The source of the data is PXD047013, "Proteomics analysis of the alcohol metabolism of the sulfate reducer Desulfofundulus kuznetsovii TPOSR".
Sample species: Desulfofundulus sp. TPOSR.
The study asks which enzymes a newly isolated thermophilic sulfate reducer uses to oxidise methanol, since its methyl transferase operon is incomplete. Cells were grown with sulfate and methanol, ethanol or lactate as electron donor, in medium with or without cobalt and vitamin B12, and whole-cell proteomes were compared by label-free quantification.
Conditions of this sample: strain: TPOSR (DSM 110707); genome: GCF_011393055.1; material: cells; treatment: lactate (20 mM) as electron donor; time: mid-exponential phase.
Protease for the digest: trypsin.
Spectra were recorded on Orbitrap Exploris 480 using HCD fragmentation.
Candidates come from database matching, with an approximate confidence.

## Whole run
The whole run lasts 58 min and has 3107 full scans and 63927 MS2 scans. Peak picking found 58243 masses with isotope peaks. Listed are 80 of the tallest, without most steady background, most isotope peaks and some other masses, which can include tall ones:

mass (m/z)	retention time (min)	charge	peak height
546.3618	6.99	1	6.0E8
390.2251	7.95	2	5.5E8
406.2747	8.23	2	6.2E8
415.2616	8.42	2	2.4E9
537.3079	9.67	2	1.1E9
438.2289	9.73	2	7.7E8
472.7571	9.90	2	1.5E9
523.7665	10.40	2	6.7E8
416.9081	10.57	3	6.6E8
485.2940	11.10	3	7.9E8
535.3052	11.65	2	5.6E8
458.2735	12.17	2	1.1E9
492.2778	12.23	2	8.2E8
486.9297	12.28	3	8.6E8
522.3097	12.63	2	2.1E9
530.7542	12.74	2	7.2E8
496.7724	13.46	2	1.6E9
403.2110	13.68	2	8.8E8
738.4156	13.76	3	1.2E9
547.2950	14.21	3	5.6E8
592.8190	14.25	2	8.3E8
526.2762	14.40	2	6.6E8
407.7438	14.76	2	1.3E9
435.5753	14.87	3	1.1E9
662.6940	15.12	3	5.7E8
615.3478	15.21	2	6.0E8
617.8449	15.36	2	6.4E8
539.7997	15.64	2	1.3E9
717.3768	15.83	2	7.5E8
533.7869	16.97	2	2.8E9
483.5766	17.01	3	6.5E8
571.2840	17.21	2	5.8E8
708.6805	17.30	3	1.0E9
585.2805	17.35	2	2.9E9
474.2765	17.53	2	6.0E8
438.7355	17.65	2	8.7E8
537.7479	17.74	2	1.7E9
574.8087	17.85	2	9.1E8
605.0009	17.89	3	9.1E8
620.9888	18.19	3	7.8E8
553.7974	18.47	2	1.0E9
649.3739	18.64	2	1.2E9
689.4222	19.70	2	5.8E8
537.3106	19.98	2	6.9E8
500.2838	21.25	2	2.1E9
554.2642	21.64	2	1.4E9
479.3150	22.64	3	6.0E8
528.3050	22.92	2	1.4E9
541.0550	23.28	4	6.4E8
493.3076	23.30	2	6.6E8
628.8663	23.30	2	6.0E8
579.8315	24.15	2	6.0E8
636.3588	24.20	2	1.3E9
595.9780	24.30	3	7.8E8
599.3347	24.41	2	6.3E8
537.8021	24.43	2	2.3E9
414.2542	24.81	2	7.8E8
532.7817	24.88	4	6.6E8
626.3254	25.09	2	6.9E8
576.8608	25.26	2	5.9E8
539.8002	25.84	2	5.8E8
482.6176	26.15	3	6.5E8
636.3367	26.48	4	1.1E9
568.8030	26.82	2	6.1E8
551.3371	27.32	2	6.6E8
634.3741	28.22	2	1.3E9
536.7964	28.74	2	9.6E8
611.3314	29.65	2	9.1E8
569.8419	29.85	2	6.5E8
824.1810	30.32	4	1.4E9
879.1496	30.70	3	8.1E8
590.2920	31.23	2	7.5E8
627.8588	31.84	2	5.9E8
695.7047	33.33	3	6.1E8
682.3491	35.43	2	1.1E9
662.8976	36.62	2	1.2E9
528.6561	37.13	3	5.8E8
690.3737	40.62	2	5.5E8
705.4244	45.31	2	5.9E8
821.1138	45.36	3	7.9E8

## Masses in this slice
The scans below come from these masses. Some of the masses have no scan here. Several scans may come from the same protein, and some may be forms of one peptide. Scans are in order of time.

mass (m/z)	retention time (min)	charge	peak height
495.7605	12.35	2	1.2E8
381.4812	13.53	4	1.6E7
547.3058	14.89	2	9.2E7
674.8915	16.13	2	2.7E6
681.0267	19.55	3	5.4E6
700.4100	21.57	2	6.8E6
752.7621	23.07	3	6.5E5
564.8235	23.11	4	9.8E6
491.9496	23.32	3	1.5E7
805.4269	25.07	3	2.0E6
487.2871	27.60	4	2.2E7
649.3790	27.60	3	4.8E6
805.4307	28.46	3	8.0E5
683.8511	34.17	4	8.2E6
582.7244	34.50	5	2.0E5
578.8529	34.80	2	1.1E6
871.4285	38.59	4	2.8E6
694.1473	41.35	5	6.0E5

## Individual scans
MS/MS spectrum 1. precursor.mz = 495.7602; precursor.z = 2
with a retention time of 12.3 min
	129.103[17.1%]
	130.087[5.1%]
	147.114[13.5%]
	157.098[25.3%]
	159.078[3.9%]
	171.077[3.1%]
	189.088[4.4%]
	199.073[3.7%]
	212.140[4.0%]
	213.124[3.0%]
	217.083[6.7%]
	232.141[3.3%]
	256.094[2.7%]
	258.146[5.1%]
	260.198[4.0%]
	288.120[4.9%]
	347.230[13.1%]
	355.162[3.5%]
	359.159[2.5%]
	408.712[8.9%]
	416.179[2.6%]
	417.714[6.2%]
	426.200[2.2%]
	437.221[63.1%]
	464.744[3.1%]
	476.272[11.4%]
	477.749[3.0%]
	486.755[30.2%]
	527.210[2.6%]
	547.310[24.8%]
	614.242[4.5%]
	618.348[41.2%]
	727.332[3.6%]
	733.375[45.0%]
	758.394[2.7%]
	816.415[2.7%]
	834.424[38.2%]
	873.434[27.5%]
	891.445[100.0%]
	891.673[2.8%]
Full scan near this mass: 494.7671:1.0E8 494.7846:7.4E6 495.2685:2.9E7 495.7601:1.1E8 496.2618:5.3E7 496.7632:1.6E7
Peaks accounted for:
147.114 y1 +K
260.198 y2 +I
347.230 y3 +S
476.272 y4 +E
547.310 y5 +A
618.348 y6 +A
733.375 y7 +D
834.424 y8 +T
417.714 y8++
891.445 y9 +G
157.098 b2 +VG
258.146 b3 +T
130.087 y1-NH3
816.415 y8-H2O
408.712 y8-H2O++
873.434 y9-H2O
437.221 y9-H2O++
355.162 b4-H2O
426.200 b5-H2O
129.103 a2
486.755 precursor-H2O++
159.078 int(GT)
189.088 int(TD-CO)
199.073 int(TD-H2O)
217.083 int(TD)
288.120 int(TDA)
359.159 int(TDAA)
Sequences that fit: {"VGTDAAESIK": "near certain"}
From: Isocitrate dehydrogenase (NAD+) (SAMN02745219_02406, A0A1M6ISS6, Desulfofundulus thermosubterraneus)

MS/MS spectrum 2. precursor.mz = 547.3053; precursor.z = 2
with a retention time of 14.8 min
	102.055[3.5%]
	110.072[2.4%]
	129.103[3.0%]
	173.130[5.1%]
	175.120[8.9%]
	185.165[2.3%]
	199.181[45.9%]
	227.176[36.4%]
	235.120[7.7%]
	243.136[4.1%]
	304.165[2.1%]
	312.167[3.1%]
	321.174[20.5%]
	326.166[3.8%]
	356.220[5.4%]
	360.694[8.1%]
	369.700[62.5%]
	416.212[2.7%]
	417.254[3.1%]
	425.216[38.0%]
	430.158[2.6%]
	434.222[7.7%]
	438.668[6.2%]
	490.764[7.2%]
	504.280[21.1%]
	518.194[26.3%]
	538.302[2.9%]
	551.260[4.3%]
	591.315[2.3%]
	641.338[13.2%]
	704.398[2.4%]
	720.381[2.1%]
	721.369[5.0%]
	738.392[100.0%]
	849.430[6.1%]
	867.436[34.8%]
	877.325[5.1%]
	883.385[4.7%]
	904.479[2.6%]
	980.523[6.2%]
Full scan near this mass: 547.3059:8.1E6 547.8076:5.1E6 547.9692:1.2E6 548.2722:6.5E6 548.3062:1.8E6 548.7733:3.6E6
Peaks accounted for:
175.120 y1 +R
304.165 y2 +E
504.280 y4 +SI
641.338 y5 +H
321.174 y5++
738.392 y6 +P
369.700 y6++
867.436 y7 +E
434.222 y7++
980.523 y8 +L
490.764 y8++
227.176 b2 +LL
356.220 b3 +E
312.167 y5-H2O++
720.381 y6-H2O
721.369 y6-NH3
360.694 y6-H2O++
849.430 y7-H2O
425.216 y7-H2O++
199.181 a2
538.302 precursor-H2O++
235.120 int(PH)
243.136 int(LE)
102.055 immonium E
110.072 immonium H
Sequences that fit: {"LLEPHSIER": "near certain"}
From: Phenylacetate-coenzyme A ligase (SAMN02745219_02829, A0A1M6KAR2, Desulfofundulus thermosubterraneus)

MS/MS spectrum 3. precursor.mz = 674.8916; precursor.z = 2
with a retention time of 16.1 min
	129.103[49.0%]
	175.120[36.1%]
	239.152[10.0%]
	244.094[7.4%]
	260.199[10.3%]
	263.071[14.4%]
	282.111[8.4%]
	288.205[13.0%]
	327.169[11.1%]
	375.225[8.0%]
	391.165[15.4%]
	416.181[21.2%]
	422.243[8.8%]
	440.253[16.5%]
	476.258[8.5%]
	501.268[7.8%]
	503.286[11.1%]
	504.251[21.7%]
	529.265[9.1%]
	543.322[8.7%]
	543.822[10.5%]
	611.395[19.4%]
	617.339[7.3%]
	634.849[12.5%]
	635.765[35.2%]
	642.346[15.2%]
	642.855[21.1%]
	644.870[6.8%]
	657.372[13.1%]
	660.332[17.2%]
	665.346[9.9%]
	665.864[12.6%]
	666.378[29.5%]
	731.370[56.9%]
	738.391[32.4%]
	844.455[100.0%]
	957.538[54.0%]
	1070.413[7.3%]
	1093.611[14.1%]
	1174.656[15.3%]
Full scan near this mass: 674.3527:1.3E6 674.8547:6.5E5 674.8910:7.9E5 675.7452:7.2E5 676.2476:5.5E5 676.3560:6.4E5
Compared with scan 2, the neutral mass is about 255.17 Da heavier. The peaks in common include scan 2's y1 and y6. Moved by the same mass: that scan's b3 to 611.395 (b5 here).
Peaks accounted for:
175.120 y1 +R
738.391 y6
1093.611 y9 +LLE
611.395 b5
1174.656 b10
239.152 b2-NH3
666.378 precursor-NH3++
Sequences that fit: {"VRLLEPHSIER": "very likely"}
From: Phenylacetate-coenzyme A ligase (SAMN02745219_02829, A0A1M6KAR2, Desulfofundulus thermosubterraneus)
Looks chimeric with: M(+15.99)DKILANEEIR, charge 2, m/z 674.35; its peaks: b2 263.071, y2 288.205, b3 391.165, b4 504.251, b5 617.339, y5 660.332, y6 731.370, y7 844.455, y8 957.538

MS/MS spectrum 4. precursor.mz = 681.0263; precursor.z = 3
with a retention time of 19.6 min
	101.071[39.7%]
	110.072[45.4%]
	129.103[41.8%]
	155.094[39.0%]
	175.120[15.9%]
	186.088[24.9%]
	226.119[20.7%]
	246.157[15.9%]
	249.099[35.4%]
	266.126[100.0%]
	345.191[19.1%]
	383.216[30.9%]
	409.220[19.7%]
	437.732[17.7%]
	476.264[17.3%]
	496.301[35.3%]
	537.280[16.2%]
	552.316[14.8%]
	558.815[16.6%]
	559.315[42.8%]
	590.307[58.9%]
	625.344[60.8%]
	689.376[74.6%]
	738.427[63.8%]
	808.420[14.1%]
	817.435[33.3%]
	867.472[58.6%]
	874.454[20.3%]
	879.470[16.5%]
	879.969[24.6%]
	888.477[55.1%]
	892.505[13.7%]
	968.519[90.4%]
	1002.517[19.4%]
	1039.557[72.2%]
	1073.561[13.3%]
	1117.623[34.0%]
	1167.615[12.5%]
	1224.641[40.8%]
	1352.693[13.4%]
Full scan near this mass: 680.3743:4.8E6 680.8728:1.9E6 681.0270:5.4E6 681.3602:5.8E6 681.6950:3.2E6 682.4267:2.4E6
Peaks accounted for:
175.120 y1 +R
246.157 y2 +A
383.216 y3 +H
496.301 y4 +I
625.344 y5 +E
738.427 y6 +I
867.472 y7 +E
968.519 y8 +T
1039.557 y9 +A
1167.615 y10 +Q
1224.641 y11 +G
1352.693 y12 +Q
888.477 y17++
266.126 b2 +HQ
476.264 b4 +PL
590.307 b6 +GG
689.376 b7 +V
345.191 b7++
817.435 b8 +Q
409.220 b8++
874.454 b9 +G
437.732 b9++
1002.517 b10 +Q
1073.561 b11 +A
537.280 b11++
879.470 y17-H2O++
879.969 y17-NH3++
249.099 b2-NH3
186.088 int(QG)
226.119 int(QP)
552.316 int(PLGGVQ)
101.071 immonium Q
110.072 immonium H
Sequences that fit: {"HQPLGGVQGQATEIEIHAR": "near certain"}
From: ATP-dependent Clp protease proteolytic subunit (clpP, A0A1M6IYQ1, Desulfofundulus thermosubterraneus)

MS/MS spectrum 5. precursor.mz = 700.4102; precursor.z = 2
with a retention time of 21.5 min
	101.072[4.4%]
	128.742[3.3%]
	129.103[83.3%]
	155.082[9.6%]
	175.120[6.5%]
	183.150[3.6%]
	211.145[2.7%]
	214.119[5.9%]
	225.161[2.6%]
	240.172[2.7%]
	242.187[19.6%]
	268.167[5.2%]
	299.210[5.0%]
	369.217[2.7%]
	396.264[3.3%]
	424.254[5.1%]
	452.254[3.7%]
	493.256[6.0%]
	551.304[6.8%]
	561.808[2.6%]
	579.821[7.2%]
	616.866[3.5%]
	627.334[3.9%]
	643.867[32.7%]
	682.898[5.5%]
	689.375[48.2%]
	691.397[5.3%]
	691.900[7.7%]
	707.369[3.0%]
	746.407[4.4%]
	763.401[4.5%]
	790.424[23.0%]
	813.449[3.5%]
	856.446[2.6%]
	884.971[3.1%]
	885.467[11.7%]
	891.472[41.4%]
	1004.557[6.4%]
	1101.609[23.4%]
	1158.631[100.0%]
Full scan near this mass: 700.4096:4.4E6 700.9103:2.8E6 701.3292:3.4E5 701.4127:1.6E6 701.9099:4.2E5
Peaks accounted for:
175.120 y1 +R
493.256 y5
689.375 y7 +PV
790.424 y8 +T
891.472 y9 +T
1004.557 y10 +I
1101.609 y11 +P
551.304 y11++
1158.631 y12 +G
579.821 y12++
643.867 y13++ +K
242.187 b2 +LK
299.210 b3 +G
396.264 b4 +P
225.161 b2-NH3
691.900 precursor-NH3++
155.082 int(GP)
183.150 int(PI-CO)
211.145 int(PI)
214.119 int(VGG)
268.167 int(GPI)
369.217 int(GPIT)
Sequences that fit: {"LKGPITTPVGGGFR": "near certain"}
From: a variant or close relative of Isocitrate dehydrogenase (NAD+) (SAMN02745219_02406, A0A1M6ISS6, Desulfofundulus thermosubterraneus)

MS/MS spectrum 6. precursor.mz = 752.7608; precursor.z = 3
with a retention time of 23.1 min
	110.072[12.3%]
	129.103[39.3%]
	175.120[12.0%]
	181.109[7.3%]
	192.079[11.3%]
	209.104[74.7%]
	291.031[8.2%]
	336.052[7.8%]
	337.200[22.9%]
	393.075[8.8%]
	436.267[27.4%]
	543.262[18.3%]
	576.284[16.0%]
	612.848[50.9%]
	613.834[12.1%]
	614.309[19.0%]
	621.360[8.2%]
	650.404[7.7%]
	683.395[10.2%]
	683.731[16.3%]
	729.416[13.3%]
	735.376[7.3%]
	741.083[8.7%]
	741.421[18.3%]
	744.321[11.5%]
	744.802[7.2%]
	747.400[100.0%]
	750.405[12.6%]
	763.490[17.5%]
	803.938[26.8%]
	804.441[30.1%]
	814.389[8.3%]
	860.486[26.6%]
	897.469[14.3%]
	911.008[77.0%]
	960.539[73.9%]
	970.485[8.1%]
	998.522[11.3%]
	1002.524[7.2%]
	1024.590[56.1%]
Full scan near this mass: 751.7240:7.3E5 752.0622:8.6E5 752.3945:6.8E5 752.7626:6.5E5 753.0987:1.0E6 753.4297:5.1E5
Peaks accounted for:
175.120 y1 +R
612.848 y12++
747.400 y15++ +PGD
803.938 y16++ +I
860.486 y17++ +L
911.008 y18++ +T
960.539 y19++ +V
1024.590 y20++ +K
683.395 y20+++
209.104 b2 +AH
337.200 b3 +K
436.267 b4 +V
650.404 b6 +TL
763.490 b7 +I
181.109 a2
110.072 immonium H
683.731 y20+++ M+1
804.441 y16++ M+1
Sequences that fit: {"AHKVTLIPGDGVGPEIAQAARR": "very likely"}
From: Isocitrate dehydrogenase (NAD+) (SAMN02745219_02406, A0A1M6ISS6, Desulfofundulus thermosubterraneus)

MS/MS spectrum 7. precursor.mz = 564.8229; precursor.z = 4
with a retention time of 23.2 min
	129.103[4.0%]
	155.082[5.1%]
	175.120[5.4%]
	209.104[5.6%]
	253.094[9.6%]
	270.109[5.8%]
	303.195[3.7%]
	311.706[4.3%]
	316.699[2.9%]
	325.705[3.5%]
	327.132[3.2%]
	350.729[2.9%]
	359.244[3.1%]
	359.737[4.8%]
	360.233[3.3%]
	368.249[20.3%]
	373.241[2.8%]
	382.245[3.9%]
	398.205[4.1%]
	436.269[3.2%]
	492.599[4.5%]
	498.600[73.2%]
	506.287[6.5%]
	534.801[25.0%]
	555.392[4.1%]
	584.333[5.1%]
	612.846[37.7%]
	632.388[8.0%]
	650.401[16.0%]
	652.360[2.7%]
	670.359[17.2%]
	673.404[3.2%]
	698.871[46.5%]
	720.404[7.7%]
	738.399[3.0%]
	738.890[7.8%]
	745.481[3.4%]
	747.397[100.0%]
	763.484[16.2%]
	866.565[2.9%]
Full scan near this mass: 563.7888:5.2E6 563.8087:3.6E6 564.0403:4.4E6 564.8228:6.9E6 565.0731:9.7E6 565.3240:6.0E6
Same neutral mass as scan 6, at another charge and at about the same time. The peaks in common include scan 6's b2, b4, b6, b7, y1, y12++ and y15++.
Peaks accounted for:
175.120 y1 +R
506.287 y9++
534.801 y10++ +G
584.333 y11++ +V
612.846 y12++ +G
670.359 y13++ +D
698.871 y14++ +G
747.397 y15++ +P
498.600 y15+++
209.104 b2 +AH
436.269 b4 +KV
650.401 b6 +TL
325.705 b6++
763.484 b7 +I
382.245 b7++
738.399 y15-H2O++
738.890 y15-NH3++
632.388 b6-H2O
316.699 b6-H2O++
745.481 b7-H2O
373.241 b7-H2O++
155.082 int(PG)
270.109 int(PGD)
327.132 int(PGDG)
Sequences that fit: {"AHKVTLIPGDGVGPEIAQAARR": "near certain"}
From: Isocitrate dehydrogenase (NAD+) (SAMN02745219_02406, A0A1M6ISS6, Desulfofundulus thermosubterraneus)

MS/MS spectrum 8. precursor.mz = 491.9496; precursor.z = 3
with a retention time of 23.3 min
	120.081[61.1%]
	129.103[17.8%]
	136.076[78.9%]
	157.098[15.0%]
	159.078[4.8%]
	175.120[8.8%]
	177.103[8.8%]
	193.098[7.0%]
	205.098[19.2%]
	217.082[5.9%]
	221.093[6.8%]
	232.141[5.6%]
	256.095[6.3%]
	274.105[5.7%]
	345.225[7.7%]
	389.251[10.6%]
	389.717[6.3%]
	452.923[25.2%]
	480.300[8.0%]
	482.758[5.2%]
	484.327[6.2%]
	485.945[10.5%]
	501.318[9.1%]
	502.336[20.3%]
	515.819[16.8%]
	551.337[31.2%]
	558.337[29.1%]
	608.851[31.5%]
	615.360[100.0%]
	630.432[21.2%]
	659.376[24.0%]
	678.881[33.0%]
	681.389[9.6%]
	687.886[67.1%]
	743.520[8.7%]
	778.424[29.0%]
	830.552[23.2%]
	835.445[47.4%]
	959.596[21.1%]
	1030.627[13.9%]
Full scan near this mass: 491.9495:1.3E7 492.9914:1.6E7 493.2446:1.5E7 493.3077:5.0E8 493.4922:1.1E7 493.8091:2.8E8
Relative to scan 1, this peptide measures about 483.32 Da heavier. The peaks in common include scan 1's b2. Moved by the same mass: that scan's y1 to 630.432 (y5 here), y2 to 743.520 (y6 here), y3 to 830.552 (y7 here), y4 to 959.596 (y8 here), y5 to 1030.627 (y9 here).
Peaks accounted for:
175.120 y1 +R
389.251 y3 +IT
502.336 y4 +I
630.432 y5 +K
743.520 y6 +I
830.552 y7 +S
959.596 y8 +E
480.300 y8++
1030.627 y9 +A
515.819 y9++
551.337 y10++ +A
608.851 y11++ +D
659.376 y12++ +T
687.886 y13++ +G
157.098 b2 +VG
484.327 y4-H2O
678.881 y13-H2O++
129.103 a2
485.945 precursor-H2O+++
159.078 int(GT)
217.082 int(TD)
256.095 int(GTD-H2O)
274.105 int(GTD)
Sequences that fit: {"VGTDAAESIKIITR": "near certain"}
From: Isocitrate dehydrogenase (NAD+) (SAMN02745219_02406, A0A1M6ISS6, Desulfofundulus thermosubterraneus)

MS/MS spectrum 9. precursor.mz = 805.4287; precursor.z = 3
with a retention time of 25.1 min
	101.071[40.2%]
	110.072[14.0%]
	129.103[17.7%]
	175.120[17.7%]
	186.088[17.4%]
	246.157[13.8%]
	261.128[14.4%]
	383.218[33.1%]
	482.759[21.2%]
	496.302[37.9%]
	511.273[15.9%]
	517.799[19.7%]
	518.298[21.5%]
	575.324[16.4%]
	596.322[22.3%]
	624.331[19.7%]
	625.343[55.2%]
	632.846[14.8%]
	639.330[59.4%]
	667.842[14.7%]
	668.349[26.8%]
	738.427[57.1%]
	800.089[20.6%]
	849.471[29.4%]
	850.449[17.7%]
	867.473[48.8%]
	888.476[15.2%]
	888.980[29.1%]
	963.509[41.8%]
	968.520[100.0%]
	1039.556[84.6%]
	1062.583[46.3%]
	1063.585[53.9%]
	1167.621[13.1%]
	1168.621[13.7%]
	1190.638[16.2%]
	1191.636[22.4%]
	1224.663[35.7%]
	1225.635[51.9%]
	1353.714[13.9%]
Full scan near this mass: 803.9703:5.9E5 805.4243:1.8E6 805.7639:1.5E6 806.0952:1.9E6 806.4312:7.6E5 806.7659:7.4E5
Relative to scan 4, the neutral mass is about 373.21 Da heavier. Shared peaks include scan 4's y4, y5, y6, y7, y8, y9, y10 and y17++. Shifted by that mass: that scan's b2 to 639.330 (b5 here), b4 to 849.471 (b7 here), b6 to 963.509 (b9 here), b7 to 1062.583 (b10 here), b8 to 1190.638 (b11 here).
Peaks accounted for:
175.120 y1 +R
246.157 y2 +A
383.218 y3 +H
496.302 y4 +I
625.343 y5 +E
738.427 y6 +I
867.473 y7 +E
968.520 y8 +T
1039.556 y9 +A
1167.621 y10 +Q
888.476 y17++
261.128 b2 +IM(+15.99)
511.273 b4 +LH
639.330 b5 +Q
849.471 b7 +PL
963.509 b9 +GG
1062.583 b10 +V
1190.638 b11 +Q
624.331 b12++ +G
850.449 y7-NH3
667.842 y12-H2O++
186.088 int(QG)
101.071 immonium Q
110.072 immonium H
888.980 y17++ M+1
1063.585 b10 M+1
1168.621 y10 M+1
1191.636 b11 M+1
Sequences that fit: {"IM(+15.99)LHQPLGGVQGQATEIEIHAR": "near certain"}
From: ATP-dependent Clp protease proteolytic subunit (clpP, A0A1M6IYQ1, Desulfofundulus thermosubterraneus)

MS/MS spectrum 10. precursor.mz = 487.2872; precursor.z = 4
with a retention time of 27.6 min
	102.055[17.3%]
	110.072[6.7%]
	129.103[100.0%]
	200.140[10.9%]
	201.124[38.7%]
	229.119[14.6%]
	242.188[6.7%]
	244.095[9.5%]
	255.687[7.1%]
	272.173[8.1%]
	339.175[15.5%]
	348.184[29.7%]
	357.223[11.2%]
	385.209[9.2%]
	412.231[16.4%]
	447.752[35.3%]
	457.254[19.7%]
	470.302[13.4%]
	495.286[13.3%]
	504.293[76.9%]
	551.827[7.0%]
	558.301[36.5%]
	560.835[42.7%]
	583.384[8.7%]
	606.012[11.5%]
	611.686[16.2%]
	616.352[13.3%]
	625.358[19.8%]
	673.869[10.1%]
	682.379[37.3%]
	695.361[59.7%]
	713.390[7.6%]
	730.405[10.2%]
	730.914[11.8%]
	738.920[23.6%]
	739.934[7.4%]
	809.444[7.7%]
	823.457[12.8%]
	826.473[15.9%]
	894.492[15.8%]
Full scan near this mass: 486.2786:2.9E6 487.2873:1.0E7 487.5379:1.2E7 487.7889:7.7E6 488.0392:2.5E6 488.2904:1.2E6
Peaks accounted for:
272.173 y2 +PR
457.254 y4 +GQ
558.301 y5 +T
695.361 y6 +H
348.184 y6++
823.457 y7 +K
412.231 y7++
894.492 y8 +A
447.752 y8++
504.293 y9++ +L
560.835 y10++ +L
625.358 y11++ +E
682.379 y12++ +N
738.920 y13++ +L
611.686 y16+++ +KDI
242.188 b2 +IK
470.302 b4 +DI
583.384 b5 +L
826.473 b7 +NE
339.175 y6-H2O++
495.286 y9-H2O++
551.827 y10-H2O++
616.352 y11-H2O++
673.869 y12-NH3++
730.405 y13-NH3++
809.444 b7-NH3
200.140 int(AK)
201.124 int(DI-CO)
229.119 int(DI)
244.095 int(NE)
102.055 immonium E
110.072 immonium H
730.914 y13-NH3++ M+1
Sequences that fit: {"IKDILNELLAKHTGQPR": "near certain"}
From: ATP-dependent Clp protease proteolytic subunit (clpP, A0A1M6IYQ1, Desulfofundulus thermosubterraneus)

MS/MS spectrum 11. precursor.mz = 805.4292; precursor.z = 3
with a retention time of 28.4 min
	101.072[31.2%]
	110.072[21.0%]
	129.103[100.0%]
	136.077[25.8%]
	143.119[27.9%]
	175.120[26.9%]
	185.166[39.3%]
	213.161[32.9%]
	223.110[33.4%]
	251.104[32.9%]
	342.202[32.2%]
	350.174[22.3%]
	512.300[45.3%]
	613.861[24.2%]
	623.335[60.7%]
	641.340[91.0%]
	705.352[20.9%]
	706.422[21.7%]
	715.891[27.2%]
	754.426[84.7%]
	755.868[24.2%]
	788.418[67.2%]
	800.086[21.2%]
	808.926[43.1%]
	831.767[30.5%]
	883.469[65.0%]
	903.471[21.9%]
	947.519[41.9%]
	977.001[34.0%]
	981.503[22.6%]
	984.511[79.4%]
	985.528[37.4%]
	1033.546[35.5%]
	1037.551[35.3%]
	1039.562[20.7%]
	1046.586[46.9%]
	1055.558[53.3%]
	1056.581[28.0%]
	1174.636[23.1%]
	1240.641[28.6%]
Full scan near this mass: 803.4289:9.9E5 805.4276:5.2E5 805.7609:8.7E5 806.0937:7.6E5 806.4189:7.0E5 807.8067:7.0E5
Peaks accounted for:
175.120 y1 +R
512.300 y4 +IH(+15.99)A
641.340 y5 +E
754.426 y6 +I
883.469 y7 +E
984.511 y8 +T
1055.558 y9 +A
1240.641 y11 +GQ
623.335 b5
947.519 b9
1046.586 b10 +V
1174.636 b11 +Q
715.891 b14++ +GQA
1037.551 y9-H2O
101.072 immonium Q
110.072 immonium H
Sequences that fit: {"IMLHQPLGGVQGQATEIEIH(+15.99)AR": "likely"}
From: ATP-dependent Clp protease proteolytic subunit (clpP, A0A1M6IYQ1, Desulfofundulus thermosubterraneus), if the peptide is right

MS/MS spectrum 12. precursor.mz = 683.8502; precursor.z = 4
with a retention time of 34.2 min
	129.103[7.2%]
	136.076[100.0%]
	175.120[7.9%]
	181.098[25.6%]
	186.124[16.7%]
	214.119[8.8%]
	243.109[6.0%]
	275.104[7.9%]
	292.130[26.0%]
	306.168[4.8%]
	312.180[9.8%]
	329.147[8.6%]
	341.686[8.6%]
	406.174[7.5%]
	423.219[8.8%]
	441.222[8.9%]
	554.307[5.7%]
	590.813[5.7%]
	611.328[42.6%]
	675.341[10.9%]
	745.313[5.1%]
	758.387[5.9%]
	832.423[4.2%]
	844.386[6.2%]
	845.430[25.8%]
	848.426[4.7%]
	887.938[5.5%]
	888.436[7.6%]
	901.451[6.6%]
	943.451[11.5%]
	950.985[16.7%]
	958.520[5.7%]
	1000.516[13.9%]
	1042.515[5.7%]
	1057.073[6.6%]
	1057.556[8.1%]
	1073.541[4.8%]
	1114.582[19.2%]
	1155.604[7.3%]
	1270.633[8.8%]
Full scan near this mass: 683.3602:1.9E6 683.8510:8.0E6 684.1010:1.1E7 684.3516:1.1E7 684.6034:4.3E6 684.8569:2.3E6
Peaks accounted for:
175.120 y1 +R
312.180 y2 +H
441.222 y3 +E
554.307 y4 +I
611.328 y5 +G
306.168 y5++
341.686 y6++ +A
845.430 y7 +Y
423.219 y7++
958.520 y8 +L
1073.541 y9 +D
901.451 y15++
950.985 y16++ +V
1000.516 y17++ +V
1114.582 y19++ +DL
292.130 b2 +YQ
406.174 b3 +N
832.423 b7
887.938 b15++
1155.604 y20-NH3++
275.104 b2-NH3
1270.633 b22-H2O++
186.124 int(NV-CO)
214.119 int(NV)
243.109 int(QN)
329.147 int(NVD)
136.076 immonium Y
888.436 b15++ M+1
Sequences that fit: {"YQNVDLVVVRENTEDLYAGIEHR": "near certain"}
From: Isocitrate dehydrogenase (NAD+) (SAMN02745219_02406, A0A1M6ISS6, Desulfofundulus thermosubterraneus)

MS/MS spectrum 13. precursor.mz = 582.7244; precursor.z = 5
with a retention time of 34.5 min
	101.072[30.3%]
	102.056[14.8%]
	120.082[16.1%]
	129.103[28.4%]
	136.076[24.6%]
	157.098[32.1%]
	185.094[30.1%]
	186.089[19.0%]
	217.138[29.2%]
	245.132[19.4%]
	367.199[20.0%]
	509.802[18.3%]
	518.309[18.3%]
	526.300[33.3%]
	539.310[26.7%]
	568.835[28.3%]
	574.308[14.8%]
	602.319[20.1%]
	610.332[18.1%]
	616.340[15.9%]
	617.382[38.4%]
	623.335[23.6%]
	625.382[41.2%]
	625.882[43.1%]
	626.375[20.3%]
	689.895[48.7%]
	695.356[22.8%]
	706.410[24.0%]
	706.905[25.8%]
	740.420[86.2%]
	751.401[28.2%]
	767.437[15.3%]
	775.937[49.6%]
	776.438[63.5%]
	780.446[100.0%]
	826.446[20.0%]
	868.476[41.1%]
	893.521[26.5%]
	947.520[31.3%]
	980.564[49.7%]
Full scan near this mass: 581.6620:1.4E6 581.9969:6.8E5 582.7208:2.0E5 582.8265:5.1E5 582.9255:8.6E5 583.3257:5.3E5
Peaks accounted for:
568.835 y9++
625.382 y10++ +I
689.895 y11++ +E
740.420 y12++ +T
775.937 y13++ +A
868.476 y15++ +GQ
245.132 b2 +IM
623.335 b5 +LHQ
947.520 b9
616.340 b12++ +VQG
767.437 y13-NH3++
217.138 a2
101.072 immonium Q
102.056 immonium E
625.882 y10++ M+1
776.438 y13++ M+1
Sequences that fit: {"IMLHQPLGGVQGQATEIEIHAREILR": "very likely"}
From: ATP-dependent Clp protease proteolytic subunit (clpP, A0A1M6IYQ1, Desulfofundulus thermosubterraneus)

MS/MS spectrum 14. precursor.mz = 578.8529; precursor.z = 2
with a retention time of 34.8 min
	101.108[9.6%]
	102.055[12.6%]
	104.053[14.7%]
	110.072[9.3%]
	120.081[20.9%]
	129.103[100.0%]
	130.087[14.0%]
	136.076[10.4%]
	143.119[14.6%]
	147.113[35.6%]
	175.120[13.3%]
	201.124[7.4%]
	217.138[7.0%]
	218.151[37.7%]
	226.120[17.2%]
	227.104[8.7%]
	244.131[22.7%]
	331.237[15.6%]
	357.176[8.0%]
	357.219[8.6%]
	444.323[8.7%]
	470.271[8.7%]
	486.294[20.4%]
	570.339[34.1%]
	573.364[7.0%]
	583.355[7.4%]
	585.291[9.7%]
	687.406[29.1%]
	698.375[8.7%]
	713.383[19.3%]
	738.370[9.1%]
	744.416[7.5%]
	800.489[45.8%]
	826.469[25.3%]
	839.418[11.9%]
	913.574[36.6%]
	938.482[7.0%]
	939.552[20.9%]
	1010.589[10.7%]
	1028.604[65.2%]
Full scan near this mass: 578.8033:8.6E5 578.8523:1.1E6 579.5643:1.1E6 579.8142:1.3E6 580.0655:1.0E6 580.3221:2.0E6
Peaks accounted for:
147.113 y1 +K
218.151 y2 +A
331.237 y3 +L
444.323 y4 +L
573.364 y5 +E
687.406 y6 +N
800.489 y7 +L
913.574 y8 +I
1028.604 y9 +D
244.131 b2 +KD
357.219 b3 +I
713.383 b6 +LNE
826.469 b7 +L
939.552 b8 +L
1010.589 b9 +A
129.103 y1-H2O
130.087 y1-NH3
201.124 y2-NH3
226.120 b2-H2O
227.104 b2-NH3
101.108 a1
570.339 precursor-NH3++
357.176 int(LNE)
102.055 immonium E
Sequences that fit: {"KDILNELLAK": "near certain"}
From: ATP-dependent Clp protease proteolytic subunit (clpP, A0A1M6IYQ1, Desulfofundulus thermosubterraneus)

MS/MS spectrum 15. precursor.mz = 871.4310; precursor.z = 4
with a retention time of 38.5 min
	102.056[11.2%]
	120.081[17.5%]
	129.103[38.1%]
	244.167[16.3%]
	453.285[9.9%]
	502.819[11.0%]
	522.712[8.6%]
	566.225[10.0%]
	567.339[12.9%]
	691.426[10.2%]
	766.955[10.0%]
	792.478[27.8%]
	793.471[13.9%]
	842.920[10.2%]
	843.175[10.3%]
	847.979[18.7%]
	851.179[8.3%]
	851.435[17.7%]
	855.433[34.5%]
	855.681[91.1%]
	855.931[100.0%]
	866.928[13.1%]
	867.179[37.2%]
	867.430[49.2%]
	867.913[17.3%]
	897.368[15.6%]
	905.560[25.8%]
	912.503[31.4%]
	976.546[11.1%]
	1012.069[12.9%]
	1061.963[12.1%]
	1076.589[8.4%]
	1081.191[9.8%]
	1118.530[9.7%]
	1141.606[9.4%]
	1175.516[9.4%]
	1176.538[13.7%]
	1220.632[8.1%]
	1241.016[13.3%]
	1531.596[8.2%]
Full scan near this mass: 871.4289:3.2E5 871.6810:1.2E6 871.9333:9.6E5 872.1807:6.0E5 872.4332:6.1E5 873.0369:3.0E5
Peaks accounted for:
244.167 y2 +PK
691.426 y5 +YRK
792.478 y6 +T
905.560 y7 +L
453.285 y7++
502.819 y8++ +V
567.339 y9++ +E
847.979 y14++
912.503 y15++ +E
976.546 y16++ +K
1012.069 y17++ +A
1076.589 y18++ +E
897.368 b7
522.712 b8++ +M(+15.99)
566.225 b9++ +S
1531.596 b13
1175.516 b20++
129.103 y1-H2O
855.433 precursor-CH4SO++++
866.928 precursor-H2O++++
867.179 precursor-NH3++++
102.056 immonium E
120.081 immonium F
855.681 precursor-CH4SO++++ M+1
855.931 precursor-CH4SO++++ M+2
867.430 precursor-NH3++++ M+1
Sequences that fit: {"DTDRDFFM(+15.99)SAEEAKEYGIIDEVLTYRKPK": "near certain"}
From: ATP-dependent Clp protease proteolytic subunit (clpP, A0A1M6IYQ1, Desulfofundulus thermosubterraneus)

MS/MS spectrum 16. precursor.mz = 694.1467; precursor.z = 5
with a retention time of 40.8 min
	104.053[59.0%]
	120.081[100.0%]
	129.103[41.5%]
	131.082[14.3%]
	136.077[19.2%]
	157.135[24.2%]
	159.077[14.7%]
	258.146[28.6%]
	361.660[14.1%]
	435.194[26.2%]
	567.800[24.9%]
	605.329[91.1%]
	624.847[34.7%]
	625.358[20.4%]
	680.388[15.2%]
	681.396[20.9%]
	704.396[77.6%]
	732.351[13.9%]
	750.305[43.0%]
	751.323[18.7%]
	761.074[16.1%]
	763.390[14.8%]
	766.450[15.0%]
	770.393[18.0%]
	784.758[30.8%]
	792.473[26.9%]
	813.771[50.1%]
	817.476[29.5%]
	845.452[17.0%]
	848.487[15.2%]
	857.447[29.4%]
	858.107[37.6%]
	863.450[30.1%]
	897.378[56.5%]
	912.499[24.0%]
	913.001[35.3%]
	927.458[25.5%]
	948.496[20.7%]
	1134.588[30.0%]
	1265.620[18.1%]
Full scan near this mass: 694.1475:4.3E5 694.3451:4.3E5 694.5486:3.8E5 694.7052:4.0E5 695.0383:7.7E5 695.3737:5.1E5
Compared with scan 15, the neutral mass is about 16.00 Da lighter. Recurring here: that scan's b7, y6 and y15++.
Peaks accounted for:
792.473 y6
624.847 y10++
681.396 y11++ +I
766.450 y13++ +GI
912.499 y15++ +EY
761.074 y19+++
784.758 y20+++ +A
813.771 y21+++ +S
857.447 y22+++ +M
750.305 b6
897.378 b7 +F
129.103 y1-H2O
131.082 int(SA-CO)
159.077 int(SA)
258.146 int(KE)
104.053 immonium M
120.081 immonium F
136.077 immonium Y
913.001 y15++ M+1
Sequences that fit: {"DTDRDFFMSAEEAKEYGIIDEVLTYRKPK": "very likely"}
From: ATP-dependent Clp protease proteolytic subunit (clpP, A0A1M6IYQ1, Desulfofundulus thermosubterraneus)

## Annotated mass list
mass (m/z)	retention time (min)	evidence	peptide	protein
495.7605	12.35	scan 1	VGTDAAESIK	Isocitrate dehydrogenase (NAD+) (A0A1M6ISS6)
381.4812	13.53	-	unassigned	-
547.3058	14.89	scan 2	LLEPHSIER	Phenylacetate-coenzyme A ligase (A0A1M6KAR2)
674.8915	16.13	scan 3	VRLLEPHSIER	Phenylacetate-coenzyme A ligase (A0A1M6KAR2)
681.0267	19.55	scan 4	HQPLGGVQGQATEIEIHAR	clpP
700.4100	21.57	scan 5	LKGPITTPVGGGFR	a variant or close relative of Isocitrate dehydrogenase (NAD+) (A0A1M6ISS6)
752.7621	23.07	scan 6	AHKVTLIPGDGVGPEIAQAARR	Isocitrate dehydrogenase (NAD+) (A0A1M6ISS6)
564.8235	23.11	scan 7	AHKVTLIPGDGVGPEIAQAARR	Isocitrate dehydrogenase (NAD+) (A0A1M6ISS6)
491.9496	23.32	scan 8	VGTDAAESIKIITR	Isocitrate dehydrogenase (NAD+) (A0A1M6ISS6)
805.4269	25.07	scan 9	IM(+15.99)LHQPLGGVQGQATEIEIHAR	clpP
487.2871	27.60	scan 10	IKDILNELLAKHTGQPR	clpP
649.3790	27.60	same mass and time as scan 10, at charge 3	IKDILNELLAKHTGQPR	clpP
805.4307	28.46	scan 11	IMLHQPLGGVQGQATEIEIH(+15.99)AR (uncertain)	clpP, if the peptide is right
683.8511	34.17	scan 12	YQNVDLVVVRENTEDLYAGIEHR	Isocitrate dehydrogenase (NAD+) (A0A1M6ISS6)
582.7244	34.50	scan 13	IMLHQPLGGVQGQATEIEIHAREILR	clpP
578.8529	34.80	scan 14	KDILNELLAK	clpP
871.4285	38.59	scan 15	DTDRDFFM(+15.99)SAEEAKEYGIIDEVLTYRKPK	clpP
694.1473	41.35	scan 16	DTDRDFFMSAEEAKEYGIIDEVLTYRKPK	clpP

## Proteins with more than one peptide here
- Scans 1, 5, 6, 7, 8 and 12: 5 peptides of Isocitrate dehydrogenase (NAD+) (SAMN02745219_02406, A0A1M6ISS6, Desulfofundulus thermosubterraneus) or of its close relatives.
- Scans 2 and 3: 2 peptides of Phenylacetate-coenzyme A ligase (SAMN02745219_02829, A0A1M6KAR2, Desulfofundulus thermosubterraneus). These scans cover residues 408-418 of its 434 residues.
- Scans 4, 9, 10, 13, 14, 15 and 16: 6 peptides of ATP-dependent Clp protease proteolytic subunit (clpP, A0A1M6IYQ1, Desulfofundulus thermosubterraneus). These scans cover residues 121-163 and 169-197 of its 197 residues. Scan 11 may belong here too.